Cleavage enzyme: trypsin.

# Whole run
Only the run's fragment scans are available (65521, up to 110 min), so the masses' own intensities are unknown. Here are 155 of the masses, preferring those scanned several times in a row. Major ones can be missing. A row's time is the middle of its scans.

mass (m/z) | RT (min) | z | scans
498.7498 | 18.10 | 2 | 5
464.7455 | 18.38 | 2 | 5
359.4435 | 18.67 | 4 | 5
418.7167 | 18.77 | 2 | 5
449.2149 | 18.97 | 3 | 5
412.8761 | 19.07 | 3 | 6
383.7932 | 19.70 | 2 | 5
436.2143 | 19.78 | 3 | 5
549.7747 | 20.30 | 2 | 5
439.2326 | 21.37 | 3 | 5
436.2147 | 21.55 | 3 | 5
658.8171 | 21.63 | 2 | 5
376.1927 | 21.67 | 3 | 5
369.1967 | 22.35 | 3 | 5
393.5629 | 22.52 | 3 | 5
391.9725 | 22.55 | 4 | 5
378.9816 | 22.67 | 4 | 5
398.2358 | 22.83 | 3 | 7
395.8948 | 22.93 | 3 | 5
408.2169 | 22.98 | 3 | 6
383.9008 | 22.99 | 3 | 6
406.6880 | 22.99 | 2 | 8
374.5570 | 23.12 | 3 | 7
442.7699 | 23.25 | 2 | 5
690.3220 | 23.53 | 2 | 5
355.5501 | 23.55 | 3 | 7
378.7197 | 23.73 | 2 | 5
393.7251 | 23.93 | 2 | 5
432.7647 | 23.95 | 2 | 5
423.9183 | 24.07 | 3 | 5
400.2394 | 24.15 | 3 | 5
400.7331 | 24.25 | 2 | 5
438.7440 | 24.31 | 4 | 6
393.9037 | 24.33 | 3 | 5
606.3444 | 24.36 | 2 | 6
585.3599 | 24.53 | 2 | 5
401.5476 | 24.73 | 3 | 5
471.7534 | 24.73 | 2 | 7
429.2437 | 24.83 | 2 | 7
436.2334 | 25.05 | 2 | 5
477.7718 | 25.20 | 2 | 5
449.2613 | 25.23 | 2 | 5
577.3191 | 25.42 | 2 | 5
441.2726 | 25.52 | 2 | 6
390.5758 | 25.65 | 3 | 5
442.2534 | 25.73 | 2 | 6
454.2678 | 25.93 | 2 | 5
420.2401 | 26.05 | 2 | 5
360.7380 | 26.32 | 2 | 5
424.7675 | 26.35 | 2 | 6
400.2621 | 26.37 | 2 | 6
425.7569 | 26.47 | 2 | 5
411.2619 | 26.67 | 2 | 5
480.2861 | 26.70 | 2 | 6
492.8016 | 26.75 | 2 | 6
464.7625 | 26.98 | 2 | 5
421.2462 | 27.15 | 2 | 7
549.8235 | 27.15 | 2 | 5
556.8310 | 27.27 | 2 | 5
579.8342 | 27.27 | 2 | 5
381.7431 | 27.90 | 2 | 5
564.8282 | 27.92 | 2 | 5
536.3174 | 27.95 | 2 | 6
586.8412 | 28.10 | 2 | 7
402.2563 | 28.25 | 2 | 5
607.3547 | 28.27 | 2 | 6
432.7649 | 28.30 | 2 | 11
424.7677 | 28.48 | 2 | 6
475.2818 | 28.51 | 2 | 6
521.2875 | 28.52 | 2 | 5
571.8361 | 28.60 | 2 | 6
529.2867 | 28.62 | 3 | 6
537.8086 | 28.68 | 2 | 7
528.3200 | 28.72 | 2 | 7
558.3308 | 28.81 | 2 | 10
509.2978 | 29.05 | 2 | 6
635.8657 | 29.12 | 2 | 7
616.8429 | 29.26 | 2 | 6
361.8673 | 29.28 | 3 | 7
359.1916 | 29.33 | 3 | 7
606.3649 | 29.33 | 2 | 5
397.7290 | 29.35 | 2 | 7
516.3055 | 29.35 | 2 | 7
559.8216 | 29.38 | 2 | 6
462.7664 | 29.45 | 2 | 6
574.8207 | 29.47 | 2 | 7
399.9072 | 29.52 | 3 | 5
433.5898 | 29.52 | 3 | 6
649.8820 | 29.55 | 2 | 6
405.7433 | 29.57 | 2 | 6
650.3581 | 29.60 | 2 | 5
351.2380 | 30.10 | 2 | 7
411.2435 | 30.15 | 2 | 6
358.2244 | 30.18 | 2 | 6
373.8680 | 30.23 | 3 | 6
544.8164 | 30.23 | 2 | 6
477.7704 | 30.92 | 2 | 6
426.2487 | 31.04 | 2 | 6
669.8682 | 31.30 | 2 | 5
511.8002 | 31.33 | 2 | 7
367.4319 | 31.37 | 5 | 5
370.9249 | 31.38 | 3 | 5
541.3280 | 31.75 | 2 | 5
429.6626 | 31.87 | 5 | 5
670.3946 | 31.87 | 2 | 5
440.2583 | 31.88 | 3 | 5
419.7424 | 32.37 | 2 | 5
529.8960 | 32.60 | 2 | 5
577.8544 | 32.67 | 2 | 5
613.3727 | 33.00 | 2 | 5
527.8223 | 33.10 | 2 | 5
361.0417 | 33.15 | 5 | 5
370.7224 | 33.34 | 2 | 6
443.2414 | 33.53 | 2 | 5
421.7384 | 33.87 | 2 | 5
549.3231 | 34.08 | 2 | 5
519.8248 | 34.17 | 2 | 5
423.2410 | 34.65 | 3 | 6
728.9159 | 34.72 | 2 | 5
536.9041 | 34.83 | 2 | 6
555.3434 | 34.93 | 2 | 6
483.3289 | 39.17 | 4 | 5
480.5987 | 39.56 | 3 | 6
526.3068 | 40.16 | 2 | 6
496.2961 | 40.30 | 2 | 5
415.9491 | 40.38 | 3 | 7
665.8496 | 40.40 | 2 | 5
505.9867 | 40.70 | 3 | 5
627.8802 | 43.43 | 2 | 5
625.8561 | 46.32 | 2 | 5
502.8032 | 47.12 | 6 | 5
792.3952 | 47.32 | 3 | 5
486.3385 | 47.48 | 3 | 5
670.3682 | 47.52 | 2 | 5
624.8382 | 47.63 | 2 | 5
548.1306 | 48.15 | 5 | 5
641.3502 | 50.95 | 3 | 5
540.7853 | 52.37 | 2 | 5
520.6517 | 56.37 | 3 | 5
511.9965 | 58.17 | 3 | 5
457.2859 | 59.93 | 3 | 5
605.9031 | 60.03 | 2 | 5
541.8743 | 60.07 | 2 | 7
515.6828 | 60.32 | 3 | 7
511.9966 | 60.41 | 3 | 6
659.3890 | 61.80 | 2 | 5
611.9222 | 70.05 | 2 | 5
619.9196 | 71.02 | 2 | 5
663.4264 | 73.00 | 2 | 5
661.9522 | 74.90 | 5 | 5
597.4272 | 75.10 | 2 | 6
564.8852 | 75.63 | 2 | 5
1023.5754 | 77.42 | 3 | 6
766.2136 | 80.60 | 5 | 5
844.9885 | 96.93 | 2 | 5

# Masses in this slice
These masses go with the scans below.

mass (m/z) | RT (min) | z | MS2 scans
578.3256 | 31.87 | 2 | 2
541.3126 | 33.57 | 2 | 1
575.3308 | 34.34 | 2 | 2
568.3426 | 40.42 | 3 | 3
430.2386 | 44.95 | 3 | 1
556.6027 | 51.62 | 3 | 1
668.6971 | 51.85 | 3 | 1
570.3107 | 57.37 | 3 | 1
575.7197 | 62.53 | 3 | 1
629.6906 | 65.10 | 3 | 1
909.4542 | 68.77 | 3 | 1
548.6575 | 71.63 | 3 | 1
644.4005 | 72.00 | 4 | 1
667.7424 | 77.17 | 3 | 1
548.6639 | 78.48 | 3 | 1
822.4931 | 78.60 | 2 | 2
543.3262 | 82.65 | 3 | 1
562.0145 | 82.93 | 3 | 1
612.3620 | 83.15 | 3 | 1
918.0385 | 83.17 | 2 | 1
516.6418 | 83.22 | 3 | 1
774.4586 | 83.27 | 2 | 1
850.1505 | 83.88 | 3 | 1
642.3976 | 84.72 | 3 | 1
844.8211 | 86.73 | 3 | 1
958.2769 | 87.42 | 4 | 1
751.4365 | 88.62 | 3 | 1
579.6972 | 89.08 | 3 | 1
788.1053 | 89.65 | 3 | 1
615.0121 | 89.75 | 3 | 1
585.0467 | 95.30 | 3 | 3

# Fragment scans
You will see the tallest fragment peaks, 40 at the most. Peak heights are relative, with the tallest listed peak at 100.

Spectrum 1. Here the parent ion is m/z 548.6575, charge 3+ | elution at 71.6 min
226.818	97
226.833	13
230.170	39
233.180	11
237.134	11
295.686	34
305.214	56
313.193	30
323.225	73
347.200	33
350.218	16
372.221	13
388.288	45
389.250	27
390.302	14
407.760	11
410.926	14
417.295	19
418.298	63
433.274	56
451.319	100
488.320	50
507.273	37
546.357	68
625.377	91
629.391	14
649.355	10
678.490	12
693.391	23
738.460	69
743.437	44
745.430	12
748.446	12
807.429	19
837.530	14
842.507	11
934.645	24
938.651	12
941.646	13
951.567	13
Top candidate: (tmtpro)-QLM(ox)NVLHVITR 99%
Marked peaks: y5 (625.377), y6 (738.460), b2 (546.357), b1 (433.274), cleaved tag (305.214), y4 (488.320), b4-CH4SO (743.437), y5 2+ (313.193), y3 (389.250), b3 (693.391), b4 (807.429), int VLH (350.218), y7 (837.530), b3-CH4SO (629.391), y8 (951.567), y3-NH3 (372.221), b5-CH4SO (842.507)

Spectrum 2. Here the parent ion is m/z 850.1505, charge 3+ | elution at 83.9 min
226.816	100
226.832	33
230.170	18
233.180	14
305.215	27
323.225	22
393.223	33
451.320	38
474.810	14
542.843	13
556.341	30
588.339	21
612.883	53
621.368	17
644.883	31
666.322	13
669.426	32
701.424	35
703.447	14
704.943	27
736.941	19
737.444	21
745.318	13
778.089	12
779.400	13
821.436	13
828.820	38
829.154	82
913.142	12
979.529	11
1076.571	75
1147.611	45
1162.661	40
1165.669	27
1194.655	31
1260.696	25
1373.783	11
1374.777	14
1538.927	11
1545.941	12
Top candidate: (tmtpro)-M(ox)K(tmtpro)QYLIAPSILSADFAR 99%
Marked peaks: prec-CH4SO 3+ 13C (829.154), y10 (1076.571), y11 (1147.611), prec-CH4SO 3+ (828.820), b6 2+ (701.424), y3 (393.223), b5 2+ (644.883), cleaved tag (305.215), y12 (1260.696), b7 2+ 13C (737.444), b4 2+ (588.339), b7 2+ (736.941), y13 13C (1374.777), y7 (779.400), y6 (666.322), y9 (979.529), y13 (1373.783)

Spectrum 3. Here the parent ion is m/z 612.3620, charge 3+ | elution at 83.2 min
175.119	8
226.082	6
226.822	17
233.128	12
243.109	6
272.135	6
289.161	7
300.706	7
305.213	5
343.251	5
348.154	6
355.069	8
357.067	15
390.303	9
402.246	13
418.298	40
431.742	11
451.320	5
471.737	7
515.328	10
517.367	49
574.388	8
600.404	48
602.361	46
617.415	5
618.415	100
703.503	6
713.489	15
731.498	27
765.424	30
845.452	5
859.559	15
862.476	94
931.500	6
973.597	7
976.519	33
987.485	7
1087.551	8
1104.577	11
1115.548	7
Top candidate: (tmtpro)-IVTIQNPYSLLNR 99%
Marked peaks: b3 (618.415), y7 (862.476), b2 (517.367), b3-H2O (600.404), y5 (602.361), b1 (418.298), y8 (976.519), y6 (765.424), b4 (731.498), b4-H2O (713.489), b5 (859.559), y3 (402.246), y9 (1104.577), y7 2+ (431.742), y4 (515.328), a1 (390.303), y1 (175.119), y9-NH3 (1087.551), b6 (973.597), y2 (289.161), int QN (243.109), a4 (703.503), int PYS (348.154), y2-NH3 (272.135), y7-NH3 (845.452), cleaved tag (305.213)

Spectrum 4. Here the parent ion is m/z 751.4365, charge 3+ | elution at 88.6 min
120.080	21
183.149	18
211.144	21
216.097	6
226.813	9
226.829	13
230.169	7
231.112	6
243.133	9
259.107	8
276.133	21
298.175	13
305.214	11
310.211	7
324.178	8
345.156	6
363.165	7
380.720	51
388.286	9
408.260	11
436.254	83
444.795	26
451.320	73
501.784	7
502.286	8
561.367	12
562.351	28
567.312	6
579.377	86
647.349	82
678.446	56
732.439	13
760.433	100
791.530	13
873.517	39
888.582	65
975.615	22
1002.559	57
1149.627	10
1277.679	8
Top candidate: (tmtpro)-MPNLLEFQSPLVQK(tmtpro) 99%
Marked peaks: b4 (760.433), y2 (579.377), b1 (436.254), b3 (647.349), y1 (451.320), y5 (888.582), b6 (1002.559), y3 (678.446), b5 (873.517), y2-NH3 (562.351), y5 2+ (444.795), y6 (975.615), int FQ (276.133), Imm-F (120.080), int PL (211.144), int PL-CO (183.149), y4 (791.530), a4 (732.439), int SPL (298.175), y2-H2O (561.367), cleaved tag (305.214), a1 (408.260), b7 (1149.627), int LE (243.133), b8 (1277.679), int PLV (310.211), int FQS (363.165), int QS (216.097), int FQS-H2O (345.156), int PNLLE (567.312)

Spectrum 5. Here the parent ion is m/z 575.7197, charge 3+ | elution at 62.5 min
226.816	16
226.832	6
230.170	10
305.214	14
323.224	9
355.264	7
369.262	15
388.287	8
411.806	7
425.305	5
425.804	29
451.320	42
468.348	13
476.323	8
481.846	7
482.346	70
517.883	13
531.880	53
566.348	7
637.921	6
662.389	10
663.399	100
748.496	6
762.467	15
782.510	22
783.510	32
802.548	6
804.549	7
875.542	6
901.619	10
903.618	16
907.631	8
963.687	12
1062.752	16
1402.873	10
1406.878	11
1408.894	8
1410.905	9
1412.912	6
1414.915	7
Top candidate: (tmtpro)-K(tmtpro)LLVPDK(tmtpro) 99%
Marked peaks: y3 (663.399), b3 2+ (482.346), b4 2+ (531.880), y1 (451.320), b2 2+ (425.804), b4 (1062.752), b1 2+ (369.262), y4 (762.467), cleaved tag (305.214), b3 (963.687), y2 (566.348), b6 2+ (637.921)

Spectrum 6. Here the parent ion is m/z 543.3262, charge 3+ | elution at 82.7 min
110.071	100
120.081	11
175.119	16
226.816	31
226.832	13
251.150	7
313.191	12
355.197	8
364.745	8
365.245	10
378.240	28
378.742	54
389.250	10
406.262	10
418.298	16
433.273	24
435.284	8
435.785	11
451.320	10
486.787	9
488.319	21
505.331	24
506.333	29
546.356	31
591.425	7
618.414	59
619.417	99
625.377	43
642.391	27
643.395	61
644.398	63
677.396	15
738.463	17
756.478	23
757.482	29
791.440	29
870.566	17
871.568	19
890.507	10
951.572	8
Relative to scan 1, this peptide measures about 15.99 Da lighter. Recurring here: scan 1's b1, b2, y3, y4, y5, y5 2+, y6 and y8. Shifted by that mass: that scan's b3 to 677.396, b4 to 791.440.
Top candidate: (tmtpro)-QLMNVLHVITR 99%
Marked peaks: Imm-H (110.071), y5 (625.377), b2 (546.356), b4 (791.440), b1 (433.273), y4 (488.319), y6 (738.463), y1 (175.119), b3 (677.396), y5 2+ (313.191), y3 (389.250), b5 (890.507), y8 (951.572)

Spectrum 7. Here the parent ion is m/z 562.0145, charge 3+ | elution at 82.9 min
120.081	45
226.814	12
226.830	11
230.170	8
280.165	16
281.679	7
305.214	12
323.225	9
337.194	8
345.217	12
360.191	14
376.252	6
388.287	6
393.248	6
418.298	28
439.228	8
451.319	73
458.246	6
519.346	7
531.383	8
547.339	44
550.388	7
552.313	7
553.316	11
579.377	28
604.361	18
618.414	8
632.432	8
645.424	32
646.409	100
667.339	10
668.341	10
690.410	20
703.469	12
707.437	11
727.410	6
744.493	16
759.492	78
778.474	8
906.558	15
Top candidate: (tmtpro)-LEVLFAQQK(tmtpro) 99%
Marked peaks: b3 (646.409), b4 (759.492), y1 (451.319), Imm-F (120.081), b2 (547.339), y2 (579.377), b1 (418.298), y3-NH3 (690.410), b5 (906.558), cleaved tag (305.214), y3 (707.437), y4 (778.474), a3 (618.414), a2 (519.346), y2-NH3 2+ (281.679)

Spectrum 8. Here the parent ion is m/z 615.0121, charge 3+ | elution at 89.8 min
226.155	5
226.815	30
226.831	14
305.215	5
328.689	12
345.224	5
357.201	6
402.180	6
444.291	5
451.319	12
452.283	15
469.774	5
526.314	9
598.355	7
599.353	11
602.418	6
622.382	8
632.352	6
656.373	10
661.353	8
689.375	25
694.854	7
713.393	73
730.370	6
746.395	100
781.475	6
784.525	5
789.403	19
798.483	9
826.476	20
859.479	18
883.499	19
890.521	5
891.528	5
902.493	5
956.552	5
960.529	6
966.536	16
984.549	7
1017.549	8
Top candidate: (tmtpro)-FFGGLGTLGGGMVLGR 99%
Marked peaks: y8 (746.395), b4 (713.393), y7 (689.375), b5 (826.476), b6 (883.499), y9 (859.479), b7-H2O (966.536), b1 (452.283), b2 (599.353), b3 (656.373), a5 (798.483), y11 (1017.549), b7 (984.549), y6 (632.352), y10 (960.529), a7 (956.552), y4 (444.291), y3 (345.224), cleaved tag (305.215)

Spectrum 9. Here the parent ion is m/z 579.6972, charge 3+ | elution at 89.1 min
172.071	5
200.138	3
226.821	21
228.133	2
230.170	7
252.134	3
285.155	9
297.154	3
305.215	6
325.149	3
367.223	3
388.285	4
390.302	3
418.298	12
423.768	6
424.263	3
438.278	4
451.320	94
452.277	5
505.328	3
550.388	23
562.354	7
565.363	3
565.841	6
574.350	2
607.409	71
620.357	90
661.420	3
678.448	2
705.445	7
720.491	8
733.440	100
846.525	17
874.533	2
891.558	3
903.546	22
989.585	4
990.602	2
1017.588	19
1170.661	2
Top candidate: (tmtpro)-LSDILGNLGVK(tmtpro) 80%; else (tmtpro)-LSDLLGNLGVK(tmtpro) 20%
I/L variants: identical fragment masses.
Marked peaks, taking the likeliest candidate: b4 (733.440), y1 (451.320), b3 (620.357), y3 (607.409), y2 (550.388), b6 (903.546), b7 (1017.588), b5 (846.525), b1 (418.298), int LGN (285.155), y4 (720.491), a4 (705.445), cleaved tag (305.215), int GN (172.071), b2 (505.328), int NL-CO (200.138), a1 (390.302), y6 (891.558), b9-NH3 (1170.661), y6-NH3 (874.533), int NL (228.133)

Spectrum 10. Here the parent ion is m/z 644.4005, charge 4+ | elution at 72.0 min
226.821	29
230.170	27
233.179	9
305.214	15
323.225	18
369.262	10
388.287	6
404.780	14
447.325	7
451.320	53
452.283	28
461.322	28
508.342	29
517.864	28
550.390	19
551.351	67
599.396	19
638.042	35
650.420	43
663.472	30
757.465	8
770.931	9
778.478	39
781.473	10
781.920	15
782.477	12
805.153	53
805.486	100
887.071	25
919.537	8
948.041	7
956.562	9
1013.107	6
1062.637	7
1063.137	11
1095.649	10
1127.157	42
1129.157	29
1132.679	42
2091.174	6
Top candidate: (tmtpro)-K(tmtpro)ALLYSINREDLVK(tmtpro) 99%
Marked peaks: y1 (451.320), b11 3+ (638.042), y3 (663.472), b4 2+ (517.864), b3 2+ (461.322), y2 (550.390), b5 2+ (599.396), cleaved tag (305.214), b2 2+ (404.780), b13 2+ 13C (1063.137), b1 2+ (369.262), b11 2+ (956.562), y10 2+ (770.931), y13 2+ (919.537), b11-NH3 2+ (948.041), b13 2+ (1062.637), b12 2+ (1013.107)

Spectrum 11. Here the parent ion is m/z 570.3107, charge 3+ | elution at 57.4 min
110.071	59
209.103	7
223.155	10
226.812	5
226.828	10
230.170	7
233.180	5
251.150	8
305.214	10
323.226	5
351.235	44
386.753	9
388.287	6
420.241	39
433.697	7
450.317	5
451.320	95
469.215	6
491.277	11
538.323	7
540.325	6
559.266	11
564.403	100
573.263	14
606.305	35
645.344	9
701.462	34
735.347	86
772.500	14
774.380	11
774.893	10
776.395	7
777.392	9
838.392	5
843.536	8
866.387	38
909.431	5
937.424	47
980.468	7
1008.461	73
Top candidate: (tmtpro)-N(deam)ADEMAAHLK(tmtpro) 99%
Marked peaks: y2 (564.403), y1 (451.320), b4 (735.347), b7 (1008.461), Imm-H (110.071), b6 (937.424), y3 2+ (351.235), b1 (420.241), b5 (866.387), b3 (606.305), y3 (701.462), b8 2+ (573.263), y4 (772.500), b2 (491.277), cleaved tag (305.214), int HL-CO (223.155), y9 2+ (645.344), y4 2+ (386.753), y5 (843.536), int HL (251.150), a7 (980.468), int AH (209.103), a6 (909.431), a5 (838.392)

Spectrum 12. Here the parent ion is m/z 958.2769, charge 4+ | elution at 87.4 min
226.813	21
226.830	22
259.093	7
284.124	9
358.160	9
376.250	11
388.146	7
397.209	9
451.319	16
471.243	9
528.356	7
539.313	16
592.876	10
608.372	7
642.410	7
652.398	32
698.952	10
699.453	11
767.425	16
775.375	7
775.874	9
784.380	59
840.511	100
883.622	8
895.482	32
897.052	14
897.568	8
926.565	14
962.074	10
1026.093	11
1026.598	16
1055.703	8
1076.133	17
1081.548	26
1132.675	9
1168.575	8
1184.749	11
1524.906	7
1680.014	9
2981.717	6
Top candidate: (tmtpro)-AYIN(deam)QGESGENVLVEEIPADLVETAK(tmtpro)K(tmtpro) 98%
Marked peaks: y10 2+ (840.511), b5 (895.482), b3 (652.398), b7 (1081.548), y13 2+ 13C (1026.598), b4 (767.425), b2 (539.313), y1 (451.319), y11 2+ (897.052), y5 (1184.749), y7 2+ 13C (699.453), y13 2+ (1026.093), b1 (376.250), y7 2+ (698.952), y5 2+ (592.876), y10 (1680.014), int VEE (358.160), int IPAD (397.209), int LVEE (471.243), int PAD (284.124), y4 (1055.703), y2 (883.622), b8 (1168.575), int SGEN (388.146), y6 2+ (642.410), int EE (259.093), y4 2+ (528.356)

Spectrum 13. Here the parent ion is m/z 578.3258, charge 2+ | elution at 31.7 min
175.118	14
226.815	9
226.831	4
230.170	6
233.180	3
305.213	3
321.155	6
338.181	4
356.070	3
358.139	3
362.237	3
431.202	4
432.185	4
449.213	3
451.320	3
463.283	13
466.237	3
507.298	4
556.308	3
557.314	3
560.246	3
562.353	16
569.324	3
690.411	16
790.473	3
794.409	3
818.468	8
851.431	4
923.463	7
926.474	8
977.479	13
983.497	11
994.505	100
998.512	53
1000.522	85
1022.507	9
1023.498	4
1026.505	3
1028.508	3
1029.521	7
Top candidate: (tmtpro)-GTVQQYR 99%
Marked peaks: b4 (690.411), b3 (562.353), y1 (175.118), b2 (463.283), b5 (818.468), y2-NH3 (321.155), y2 (338.181), a5 (790.473), y3 (466.237), prec-H2O 2+ (569.324), y3-NH3 (449.213), y6 (794.409), b1 (362.237), cleaved tag (305.213)

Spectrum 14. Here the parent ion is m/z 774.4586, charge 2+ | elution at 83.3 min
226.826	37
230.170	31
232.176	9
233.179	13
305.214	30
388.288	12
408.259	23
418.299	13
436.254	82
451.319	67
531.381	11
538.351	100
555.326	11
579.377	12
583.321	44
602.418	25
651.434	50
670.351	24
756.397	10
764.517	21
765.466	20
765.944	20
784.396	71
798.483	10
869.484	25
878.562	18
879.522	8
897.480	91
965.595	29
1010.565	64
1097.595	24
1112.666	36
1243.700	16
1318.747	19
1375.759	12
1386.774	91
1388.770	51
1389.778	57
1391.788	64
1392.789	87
Top candidate: (tmtpro)-MFSNLLSK(tmtpro) 99%
Marked peaks: y2 (538.351), b5 (897.480), b1 (436.254), b4 (784.396), y1 (451.319), b6 (1010.565), y3 (651.434), b2 (583.321), y7 (1112.666), cleaved tag (305.214), y6 (965.595), a5 (869.484), b7 (1097.595), b3 (670.351), a1 (408.259), y4 (764.517), prec-NH3 2+ (765.944), y5 (878.562), a2 (555.326), a4 (756.397)

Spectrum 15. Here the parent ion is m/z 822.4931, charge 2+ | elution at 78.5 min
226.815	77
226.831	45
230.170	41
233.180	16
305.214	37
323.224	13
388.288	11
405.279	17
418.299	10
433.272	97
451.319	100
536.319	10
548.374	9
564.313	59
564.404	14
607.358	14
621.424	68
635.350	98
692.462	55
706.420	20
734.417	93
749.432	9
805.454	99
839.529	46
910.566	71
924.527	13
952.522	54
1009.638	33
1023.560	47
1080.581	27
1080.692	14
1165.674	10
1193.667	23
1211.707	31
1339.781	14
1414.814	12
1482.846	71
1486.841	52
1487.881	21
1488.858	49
Top candidate: (tmtpro)-QMAVAFAGLK(tmtpro) 99%
Marked peaks: y1 (451.319), b5 (805.454), b3 (635.350), b1 (433.272), b4 (734.417), y6 (910.566), y3 (621.424), b2 (564.313), y4 (692.462), b6 (952.522), b7 (1023.560), y5 (839.529), cleaved tag (305.214), y7 (1009.638), y9 (1211.707), b8 (1080.581), b9 (1193.667), a4 (706.420), a1 (405.279), a3 (607.358), y2 (564.404), a6 (924.527), a2 (536.319), a9 (1165.674)

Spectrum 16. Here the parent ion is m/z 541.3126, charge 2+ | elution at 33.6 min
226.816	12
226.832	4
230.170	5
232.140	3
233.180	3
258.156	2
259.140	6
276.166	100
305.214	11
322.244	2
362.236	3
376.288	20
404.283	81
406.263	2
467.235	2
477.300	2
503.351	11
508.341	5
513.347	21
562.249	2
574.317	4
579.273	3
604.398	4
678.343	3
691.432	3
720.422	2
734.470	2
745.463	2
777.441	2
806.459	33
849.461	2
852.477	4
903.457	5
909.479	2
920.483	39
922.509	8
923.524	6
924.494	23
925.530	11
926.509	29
Top candidate: (tmtpro)-VVTSDTR 98%
Marked peaks: y2 (276.166), b1 (404.283), b5 (806.459), a1 (376.288), b2 (503.351), cleaved tag (305.214), y2-NH3 (259.140), b3 (604.398), y6 (678.343), y5 (579.273), b4 (691.432), y2-H2O (258.156), y5-NH3 (562.249)

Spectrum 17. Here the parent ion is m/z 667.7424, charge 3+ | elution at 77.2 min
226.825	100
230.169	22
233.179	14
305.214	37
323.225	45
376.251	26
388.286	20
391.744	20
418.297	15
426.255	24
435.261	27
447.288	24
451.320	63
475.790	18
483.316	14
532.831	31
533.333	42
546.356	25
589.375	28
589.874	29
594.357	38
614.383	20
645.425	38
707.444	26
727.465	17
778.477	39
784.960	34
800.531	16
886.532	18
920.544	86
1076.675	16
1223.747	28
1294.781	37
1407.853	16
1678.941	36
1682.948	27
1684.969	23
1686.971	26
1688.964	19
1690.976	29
Top candidate: (tmtpro)-AAFIAFTGTPIRK(tmtpro) 99%
Marked peaks: y1 (451.320), b5 (778.477), b3 (594.357), y9 (1294.781), cleaved tag (305.214), y8 (1223.747), b4 (707.444), b1 (376.251), b2 (447.288), y10 (1407.853), y4-NH3 (800.531), y7 (1076.675)

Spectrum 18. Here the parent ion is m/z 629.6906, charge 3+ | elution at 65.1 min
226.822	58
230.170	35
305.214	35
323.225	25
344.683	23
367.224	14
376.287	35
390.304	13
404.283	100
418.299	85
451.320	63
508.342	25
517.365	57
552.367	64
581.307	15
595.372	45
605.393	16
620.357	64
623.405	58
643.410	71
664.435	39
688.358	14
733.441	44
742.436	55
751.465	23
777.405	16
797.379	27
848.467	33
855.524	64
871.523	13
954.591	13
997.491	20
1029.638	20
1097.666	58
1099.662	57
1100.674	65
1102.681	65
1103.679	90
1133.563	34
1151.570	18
Top candidate: (tmtpro)-DSLIDSESIATK(tmtpro) 99%
Marked peaks: y2 (552.367), b3 (620.357), y1 (451.320), y3 (623.405), b4 (733.441), cleaved tag (305.214), b8-H2O (1133.563), b5 (848.467), b8 (1151.570), y3-H2O (605.393)

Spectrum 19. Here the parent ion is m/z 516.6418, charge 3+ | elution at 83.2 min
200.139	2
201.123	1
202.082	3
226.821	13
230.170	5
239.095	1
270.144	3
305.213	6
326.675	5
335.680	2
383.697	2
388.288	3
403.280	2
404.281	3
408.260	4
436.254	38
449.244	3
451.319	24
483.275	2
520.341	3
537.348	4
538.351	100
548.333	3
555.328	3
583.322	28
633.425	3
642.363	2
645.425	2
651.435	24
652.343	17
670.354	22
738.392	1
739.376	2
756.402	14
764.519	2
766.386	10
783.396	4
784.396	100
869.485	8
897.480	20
Same neutral mass as scan 14, at another charge and at about the same time. Recurring here: scan 14's b2, b3, b4, b5, y1, y2, y3 and y4.
Top candidate: (tmtpro)-MFSNLLSK(tmtpro) 99%
Marked peaks: y2 (538.351), b4 (784.396), b1 (436.254), b2 (583.322), y1 (451.319), y3 (651.435), b3 (670.354), b5 (897.480), b3-H2O (652.343), a4 (756.402), b4-H2O (766.386), a5 (869.485), cleaved tag (305.213), a1 (408.260), y2-H2O (520.341), y3-H2O (633.425), int SN (202.082), a2 (555.328), a3 (642.363), y4 (764.519), int LS (201.123)

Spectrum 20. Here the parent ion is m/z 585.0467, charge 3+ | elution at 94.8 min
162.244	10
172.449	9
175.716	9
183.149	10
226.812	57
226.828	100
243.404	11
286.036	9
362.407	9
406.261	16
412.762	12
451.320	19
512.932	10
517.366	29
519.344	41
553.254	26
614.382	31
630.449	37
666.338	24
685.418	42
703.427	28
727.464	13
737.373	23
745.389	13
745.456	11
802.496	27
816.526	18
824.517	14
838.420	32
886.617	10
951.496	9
Top candidate: (tmtpro)-LVIWLPLYK(tmtpro) 99%
Marked peaks: b3 (630.449), y2 (614.382), b2 (517.366), y1 (451.320), b4 (816.526), y4 (824.517), y3 (727.464), y4 2+ (412.762)

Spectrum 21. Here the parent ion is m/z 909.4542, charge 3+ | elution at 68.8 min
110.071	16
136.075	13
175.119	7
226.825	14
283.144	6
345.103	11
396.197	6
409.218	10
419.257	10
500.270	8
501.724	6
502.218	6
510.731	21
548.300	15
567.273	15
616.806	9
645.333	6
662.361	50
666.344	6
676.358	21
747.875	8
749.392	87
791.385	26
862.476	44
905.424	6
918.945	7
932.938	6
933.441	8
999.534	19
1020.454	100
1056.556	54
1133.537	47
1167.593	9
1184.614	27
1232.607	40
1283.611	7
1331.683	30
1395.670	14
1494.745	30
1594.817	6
Top candidate: (tmtpro)-NEQDGGDLVYFQGHISPGVYAR 99%
Marked peaks: b7 (1020.454), y7 (749.392), y10 (1056.556), y6 (662.361), b8 (1133.537), y8 (862.476), b9 (1232.607), y12 (1331.683), y13 (1494.745), y11 (1184.614), b4 (791.385), b3 (676.358), y9 (999.534), Imm-H (110.071), b2 (548.300), b10 (1395.670), Imm-Y (136.075), int DGGD (345.103), y3 (409.218), b1 (419.257), y11-NH3 (1167.593), y9 2+ (500.270), b14 2+ 13C (933.441), y13 2+ (747.875), y1 (175.119), b14 2+ (932.938), y12 2+ (666.344), b6 (905.424), y6-NH3 (645.333)

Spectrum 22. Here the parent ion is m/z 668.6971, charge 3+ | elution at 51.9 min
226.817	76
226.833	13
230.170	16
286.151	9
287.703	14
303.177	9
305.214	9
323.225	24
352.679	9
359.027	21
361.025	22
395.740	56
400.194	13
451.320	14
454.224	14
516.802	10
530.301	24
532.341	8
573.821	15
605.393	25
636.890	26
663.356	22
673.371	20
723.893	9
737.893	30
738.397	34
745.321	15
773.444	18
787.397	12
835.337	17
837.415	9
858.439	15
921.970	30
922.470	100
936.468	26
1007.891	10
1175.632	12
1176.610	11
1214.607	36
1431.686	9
Top candidate: (tmtpro)-IRTDLENAQELNQR 99%
Marked peaks: b4 2+ (395.740), y10 (1214.607), b10 2+ 13C (738.397), b10 2+ (737.893), y4 (530.301), b9 2+ (673.371), b4-NH3 (773.444), y7 (858.439), b7 2+ (573.821), b2 2+ (287.703), y3-NH3 (400.194), y6 (787.397), b6 2+ (516.802), y2 (303.177), cleaved tag (305.214), y2-NH3 (286.151)

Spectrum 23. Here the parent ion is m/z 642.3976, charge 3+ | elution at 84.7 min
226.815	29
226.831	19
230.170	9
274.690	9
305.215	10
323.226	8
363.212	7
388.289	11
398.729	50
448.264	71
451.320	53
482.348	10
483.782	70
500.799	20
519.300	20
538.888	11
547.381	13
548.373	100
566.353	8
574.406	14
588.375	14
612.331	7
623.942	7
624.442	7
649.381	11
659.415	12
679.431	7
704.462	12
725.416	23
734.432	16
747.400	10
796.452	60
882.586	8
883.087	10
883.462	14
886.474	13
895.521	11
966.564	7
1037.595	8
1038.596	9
Top candidate: (tmtpro)-SYGLAVAALAGVPK(tmtpro) 99%
Marked peaks: y2 (548.373), b5 (796.452), y1 (451.320), b4 (725.416), y4 (704.462), b6 (895.521), cleaved tag (305.215), b8 13C (1038.596), y2 2+ (274.690), b8 (1037.595), b3 (612.331), b7 (966.564)

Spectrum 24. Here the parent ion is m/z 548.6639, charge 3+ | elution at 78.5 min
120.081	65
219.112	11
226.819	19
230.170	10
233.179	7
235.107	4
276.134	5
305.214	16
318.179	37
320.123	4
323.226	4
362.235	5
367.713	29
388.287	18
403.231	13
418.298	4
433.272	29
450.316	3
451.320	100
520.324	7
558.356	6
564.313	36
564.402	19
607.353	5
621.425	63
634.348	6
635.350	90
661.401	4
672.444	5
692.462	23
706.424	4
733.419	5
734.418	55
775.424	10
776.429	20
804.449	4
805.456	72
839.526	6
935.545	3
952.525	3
Same neutral mass as scan 15, at another charge and at about the same time. Shared peaks include that scan's b4, b5, b6, y1, y2, y3, y4 and y5.
Top candidate: (tmtpro)-QMAVAFAGLK(tmtpro) 99%
Marked peaks: y1 (451.320), b3 (635.350), b5 (805.456), Imm-F (120.081), y3 (621.425), b4 (734.418), int VAF (318.179), b2 (564.313), b1 (433.272), y4 (692.462), y2 (564.402), cleaved tag (305.214), int AF (219.112), y5 (839.526), int FAG (276.134), a3 (607.353), a4 (706.424), b6 (952.525)

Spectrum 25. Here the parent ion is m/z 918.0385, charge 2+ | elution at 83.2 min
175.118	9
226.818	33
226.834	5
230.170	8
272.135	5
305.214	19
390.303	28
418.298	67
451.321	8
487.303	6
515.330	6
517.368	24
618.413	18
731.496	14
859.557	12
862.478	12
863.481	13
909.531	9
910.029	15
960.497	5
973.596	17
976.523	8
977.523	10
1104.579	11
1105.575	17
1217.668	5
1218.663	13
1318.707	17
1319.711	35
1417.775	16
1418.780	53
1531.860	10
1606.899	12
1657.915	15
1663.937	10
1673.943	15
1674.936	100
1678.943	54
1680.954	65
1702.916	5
Same neutral mass as scan 3, at another charge and at about the same time. The peaks in common include that scan's b4, b5, b6, y1, y4, y7, y8 and y9.
Top candidate: (tmtpro)-IVTIQNPYSLLNR 99%
Marked peaks: b1 (418.298), a1 (390.303), b2 (517.368), cleaved tag (305.214), b3 (618.413), y11 (1318.707), b6 (973.596), y12 (1417.775), prec-NH3 2+ 13C (910.029), b4 (731.496), b5 (859.557), y7 (862.478), y9 (1104.579), y8 13C (977.523), prec-NH3 2+ (909.531), y1 (175.118), y8 (976.523), y4 (515.330), y10 (1217.668), y2-NH3 (272.135)

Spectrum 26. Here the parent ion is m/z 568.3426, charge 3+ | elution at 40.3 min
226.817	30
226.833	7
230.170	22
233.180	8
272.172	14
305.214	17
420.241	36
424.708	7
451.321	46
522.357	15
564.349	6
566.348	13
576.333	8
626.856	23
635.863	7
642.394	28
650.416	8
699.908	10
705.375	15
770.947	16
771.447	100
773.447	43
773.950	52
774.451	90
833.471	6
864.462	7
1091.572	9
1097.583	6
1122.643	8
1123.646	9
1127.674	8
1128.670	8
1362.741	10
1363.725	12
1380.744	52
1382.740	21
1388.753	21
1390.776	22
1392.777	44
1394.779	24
Top candidate: (tmtpro)-DGVEK(tmtpro)DK(tmtpro) 99%
Marked peaks: y1 (451.321), b1 (420.241), y6 2+ (642.394), b6 2+ (626.856), cleaved tag (305.214), b4 (705.375), y2 (566.348), b3 (576.333), y4 2+ (564.349)

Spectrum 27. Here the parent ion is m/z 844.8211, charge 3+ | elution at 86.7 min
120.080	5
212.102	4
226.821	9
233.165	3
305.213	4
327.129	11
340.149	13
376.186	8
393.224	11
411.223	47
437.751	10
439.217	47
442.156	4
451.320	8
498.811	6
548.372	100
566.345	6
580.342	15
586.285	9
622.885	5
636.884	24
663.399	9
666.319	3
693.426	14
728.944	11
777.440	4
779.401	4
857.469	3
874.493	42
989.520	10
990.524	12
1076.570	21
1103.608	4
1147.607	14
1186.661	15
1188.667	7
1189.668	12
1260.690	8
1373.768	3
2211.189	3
Against scan 2, the neutral mass is about 15.99 Da lighter. Shared peaks include scan 2's y3, y6, y7, y10, y11, y12 and y13. Moved by the same mass, divided by the ion's charge: that scan's b4 2+ to 580.342, b5 2+ to 636.884, b6 2+ to 693.426, b7 2+ to 728.944.
Top candidate: (tmtpro)-MK(tmtpro)QYLIAPSILSADFAR 99%
Marked peaks: b5 2+ (636.884), y10 (1076.570), b4 2+ (580.342), y11 (1147.607), b6 2+ (693.426), y3 (393.224), b7 2+ (728.944), y12 (1260.690), b3 2+ (498.811), Imm-F (120.080), cleaved tag (305.213), y7 (779.401), y13 (1373.768), y6 (666.319)

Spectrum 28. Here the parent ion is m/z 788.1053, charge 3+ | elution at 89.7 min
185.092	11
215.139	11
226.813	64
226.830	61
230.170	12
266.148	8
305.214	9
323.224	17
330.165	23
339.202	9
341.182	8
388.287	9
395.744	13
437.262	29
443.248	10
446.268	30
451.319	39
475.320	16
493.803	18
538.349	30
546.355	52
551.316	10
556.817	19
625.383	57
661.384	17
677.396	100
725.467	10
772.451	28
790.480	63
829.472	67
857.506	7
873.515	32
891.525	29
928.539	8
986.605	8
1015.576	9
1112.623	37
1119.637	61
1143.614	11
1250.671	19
Top candidate: (tmtpro)-GIAMLTIDMPSVGFSSK(tmtpro) 99%
Marked peaks: b4 (677.396), y5 (829.472), b5 (790.480), b8 (1119.637), y3 (625.383), b3 (546.355), y1 (451.319), y8 (1112.623), b6-H2O (873.515), y2 (538.349), b6 (891.525), y4 (772.451), int TID (330.165), y8 2+ (556.817), b9 (1250.671), b2 (475.320), int LT (215.139), int PS (185.092), int LTID (443.248), y7 (1015.576), cleaved tag (305.214), int PSVG (341.182), y6 (928.539), b7-H2O (986.605)

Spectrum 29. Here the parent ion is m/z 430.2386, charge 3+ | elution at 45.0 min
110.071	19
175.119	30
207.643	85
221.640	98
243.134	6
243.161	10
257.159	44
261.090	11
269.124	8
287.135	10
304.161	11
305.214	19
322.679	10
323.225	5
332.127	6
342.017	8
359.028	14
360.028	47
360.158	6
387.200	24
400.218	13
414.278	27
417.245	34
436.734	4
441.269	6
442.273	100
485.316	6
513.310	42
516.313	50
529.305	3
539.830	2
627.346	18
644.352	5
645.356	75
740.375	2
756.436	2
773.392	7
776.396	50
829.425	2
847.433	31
Top candidate: (tmtpro)-HAMEVLER 99%
Marked peaks: b1 (442.273), b1 2+ (221.640), y5 (645.356), y6 (776.396), y4 (516.313), b2 2+ (257.159), b2 (513.310), y3 (417.245), y7 (847.433), y1 (175.119), a1 (414.278), b4 2+ (387.200), cleaved tag (305.214), Imm-H (110.071), y5-H2O (627.346), y3-NH3 (400.218), y2 (304.161), int ME (261.090), y2-NH3 (287.135), b3 2+ (322.679), b4 (773.392), int MEV (360.158), a2 (485.316), int LE (243.134), int AME (332.127), b3 (644.352), b5 2+ (436.734), y7-H2O (829.425)

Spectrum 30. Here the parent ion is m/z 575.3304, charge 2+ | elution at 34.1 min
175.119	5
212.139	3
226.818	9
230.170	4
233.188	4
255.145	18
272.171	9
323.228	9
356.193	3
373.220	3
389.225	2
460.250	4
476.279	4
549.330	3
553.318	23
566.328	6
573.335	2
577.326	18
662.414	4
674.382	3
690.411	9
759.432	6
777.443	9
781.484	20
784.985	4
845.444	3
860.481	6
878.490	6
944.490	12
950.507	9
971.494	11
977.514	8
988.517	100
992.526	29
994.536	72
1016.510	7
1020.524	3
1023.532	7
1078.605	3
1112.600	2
Top candidate: (tmtpro)-GNTISTPR 99%
Marked peaks: y2-NH3 (255.145), b3 (577.326), b4 (690.411), b5 (777.443), y2 (272.171), b6 (878.490), b5-H2O (759.432), prec-H2O 2+ (566.328), b6-H2O (860.481), y1 (175.119), b2 (476.279), y4 (460.250), a4 (662.414), y3 (373.220), y3-NH3 (356.193), y6 (674.382), a3 (549.330), y5 (573.335)

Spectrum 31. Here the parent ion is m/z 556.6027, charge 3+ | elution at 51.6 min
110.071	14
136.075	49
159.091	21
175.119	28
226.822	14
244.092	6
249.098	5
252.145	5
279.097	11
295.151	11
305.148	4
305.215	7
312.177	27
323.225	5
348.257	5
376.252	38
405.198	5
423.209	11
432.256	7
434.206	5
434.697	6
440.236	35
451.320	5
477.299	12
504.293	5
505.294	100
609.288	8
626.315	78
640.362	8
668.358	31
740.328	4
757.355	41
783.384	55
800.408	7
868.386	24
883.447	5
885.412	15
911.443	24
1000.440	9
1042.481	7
Top candidate: (tmtpro)-AEYDQMWQHR 99%
Marked peaks: b2 (505.294), y4 (626.315), b4 (783.384), Imm-Y (136.075), y5 (757.355), b1 (376.252), y3 (440.236), b3 (668.358), y1 (175.119), y2 (312.177), y6-NH3 (868.386), b5 (911.443), Imm-W (159.091), y6 (885.412), Imm-H (110.071), a2 (477.299), int YD (279.097), y2-NH3 (295.151), y3-NH3 (423.209), y7 (1000.440), y4-NH3 (609.288), a3 (640.362), cleaved tag (305.215), b6 (1042.481), y6-NH3 2+ (434.697), int DQ (244.092), a1 (348.257), a5 (883.447), y5-NH3 (740.328), y4-NH3 2+ (305.148)

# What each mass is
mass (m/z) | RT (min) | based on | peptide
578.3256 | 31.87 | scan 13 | (tmtpro)-GTVQQYR
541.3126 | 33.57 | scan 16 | (tmtpro)-VVTSDTR
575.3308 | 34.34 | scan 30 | (tmtpro)-GNTISTPR
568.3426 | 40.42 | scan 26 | (tmtpro)-DGVEK(tmtpro)DK(tmtpro)
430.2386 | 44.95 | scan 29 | (tmtpro)-HAMEVLER
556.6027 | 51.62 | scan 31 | (tmtpro)-AEYDQMWQHR
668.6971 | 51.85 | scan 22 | (tmtpro)-IRTDLENAQELNQR
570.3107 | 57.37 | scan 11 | (tmtpro)-N(deam)ADEMAAHLK(tmtpro)
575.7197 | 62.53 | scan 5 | (tmtpro)-K(tmtpro)LLVPDK(tmtpro)
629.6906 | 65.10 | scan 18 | (tmtpro)-DSLIDSESIATK(tmtpro)
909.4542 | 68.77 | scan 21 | (tmtpro)-NEQDGGDLVYFQGHISPGVYAR
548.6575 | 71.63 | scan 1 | (tmtpro)-QLM(ox)NVLHVITR
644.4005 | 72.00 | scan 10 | (tmtpro)-K(tmtpro)ALLYSINREDLVK(tmtpro)
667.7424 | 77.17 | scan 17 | (tmtpro)-AAFIAFTGTPIRK(tmtpro)
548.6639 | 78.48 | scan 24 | (tmtpro)-QMAVAFAGLK(tmtpro)
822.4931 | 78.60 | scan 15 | (tmtpro)-QMAVAFAGLK(tmtpro)
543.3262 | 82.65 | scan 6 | (tmtpro)-QLMNVLHVITR
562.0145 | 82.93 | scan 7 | (tmtpro)-LEVLFAQQK(tmtpro)
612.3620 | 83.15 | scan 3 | (tmtpro)-IVTIQNPYSLLNR
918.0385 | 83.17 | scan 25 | (tmtpro)-IVTIQNPYSLLNR
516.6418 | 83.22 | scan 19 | (tmtpro)-MFSNLLSK(tmtpro)
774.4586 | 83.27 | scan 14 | (tmtpro)-MFSNLLSK(tmtpro)
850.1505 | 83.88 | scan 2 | (tmtpro)-M(ox)K(tmtpro)QYLIAPSILSADFAR
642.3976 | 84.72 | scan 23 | (tmtpro)-SYGLAVAALAGVPK(tmtpro)
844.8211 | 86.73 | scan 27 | (tmtpro)-MK(tmtpro)QYLIAPSILSADFAR
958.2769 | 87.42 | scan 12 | (tmtpro)-AYIN(deam)QGESGENVLVEEIPADLVETAK(tmtpro)K(tmtpro)
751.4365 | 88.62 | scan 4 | (tmtpro)-MPNLLEFQSPLVQK(tmtpro)
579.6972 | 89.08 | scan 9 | (tmtpro)-LSDILGNLGVK(tmtpro) (I or L uncertain)
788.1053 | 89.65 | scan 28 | (tmtpro)-GIAMLTIDMPSVGFSSK(tmtpro)
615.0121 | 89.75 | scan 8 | (tmtpro)-FFGGLGTLGGGMVLGR
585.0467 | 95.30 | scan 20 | (tmtpro)-LVIWLPLYK(tmtpro)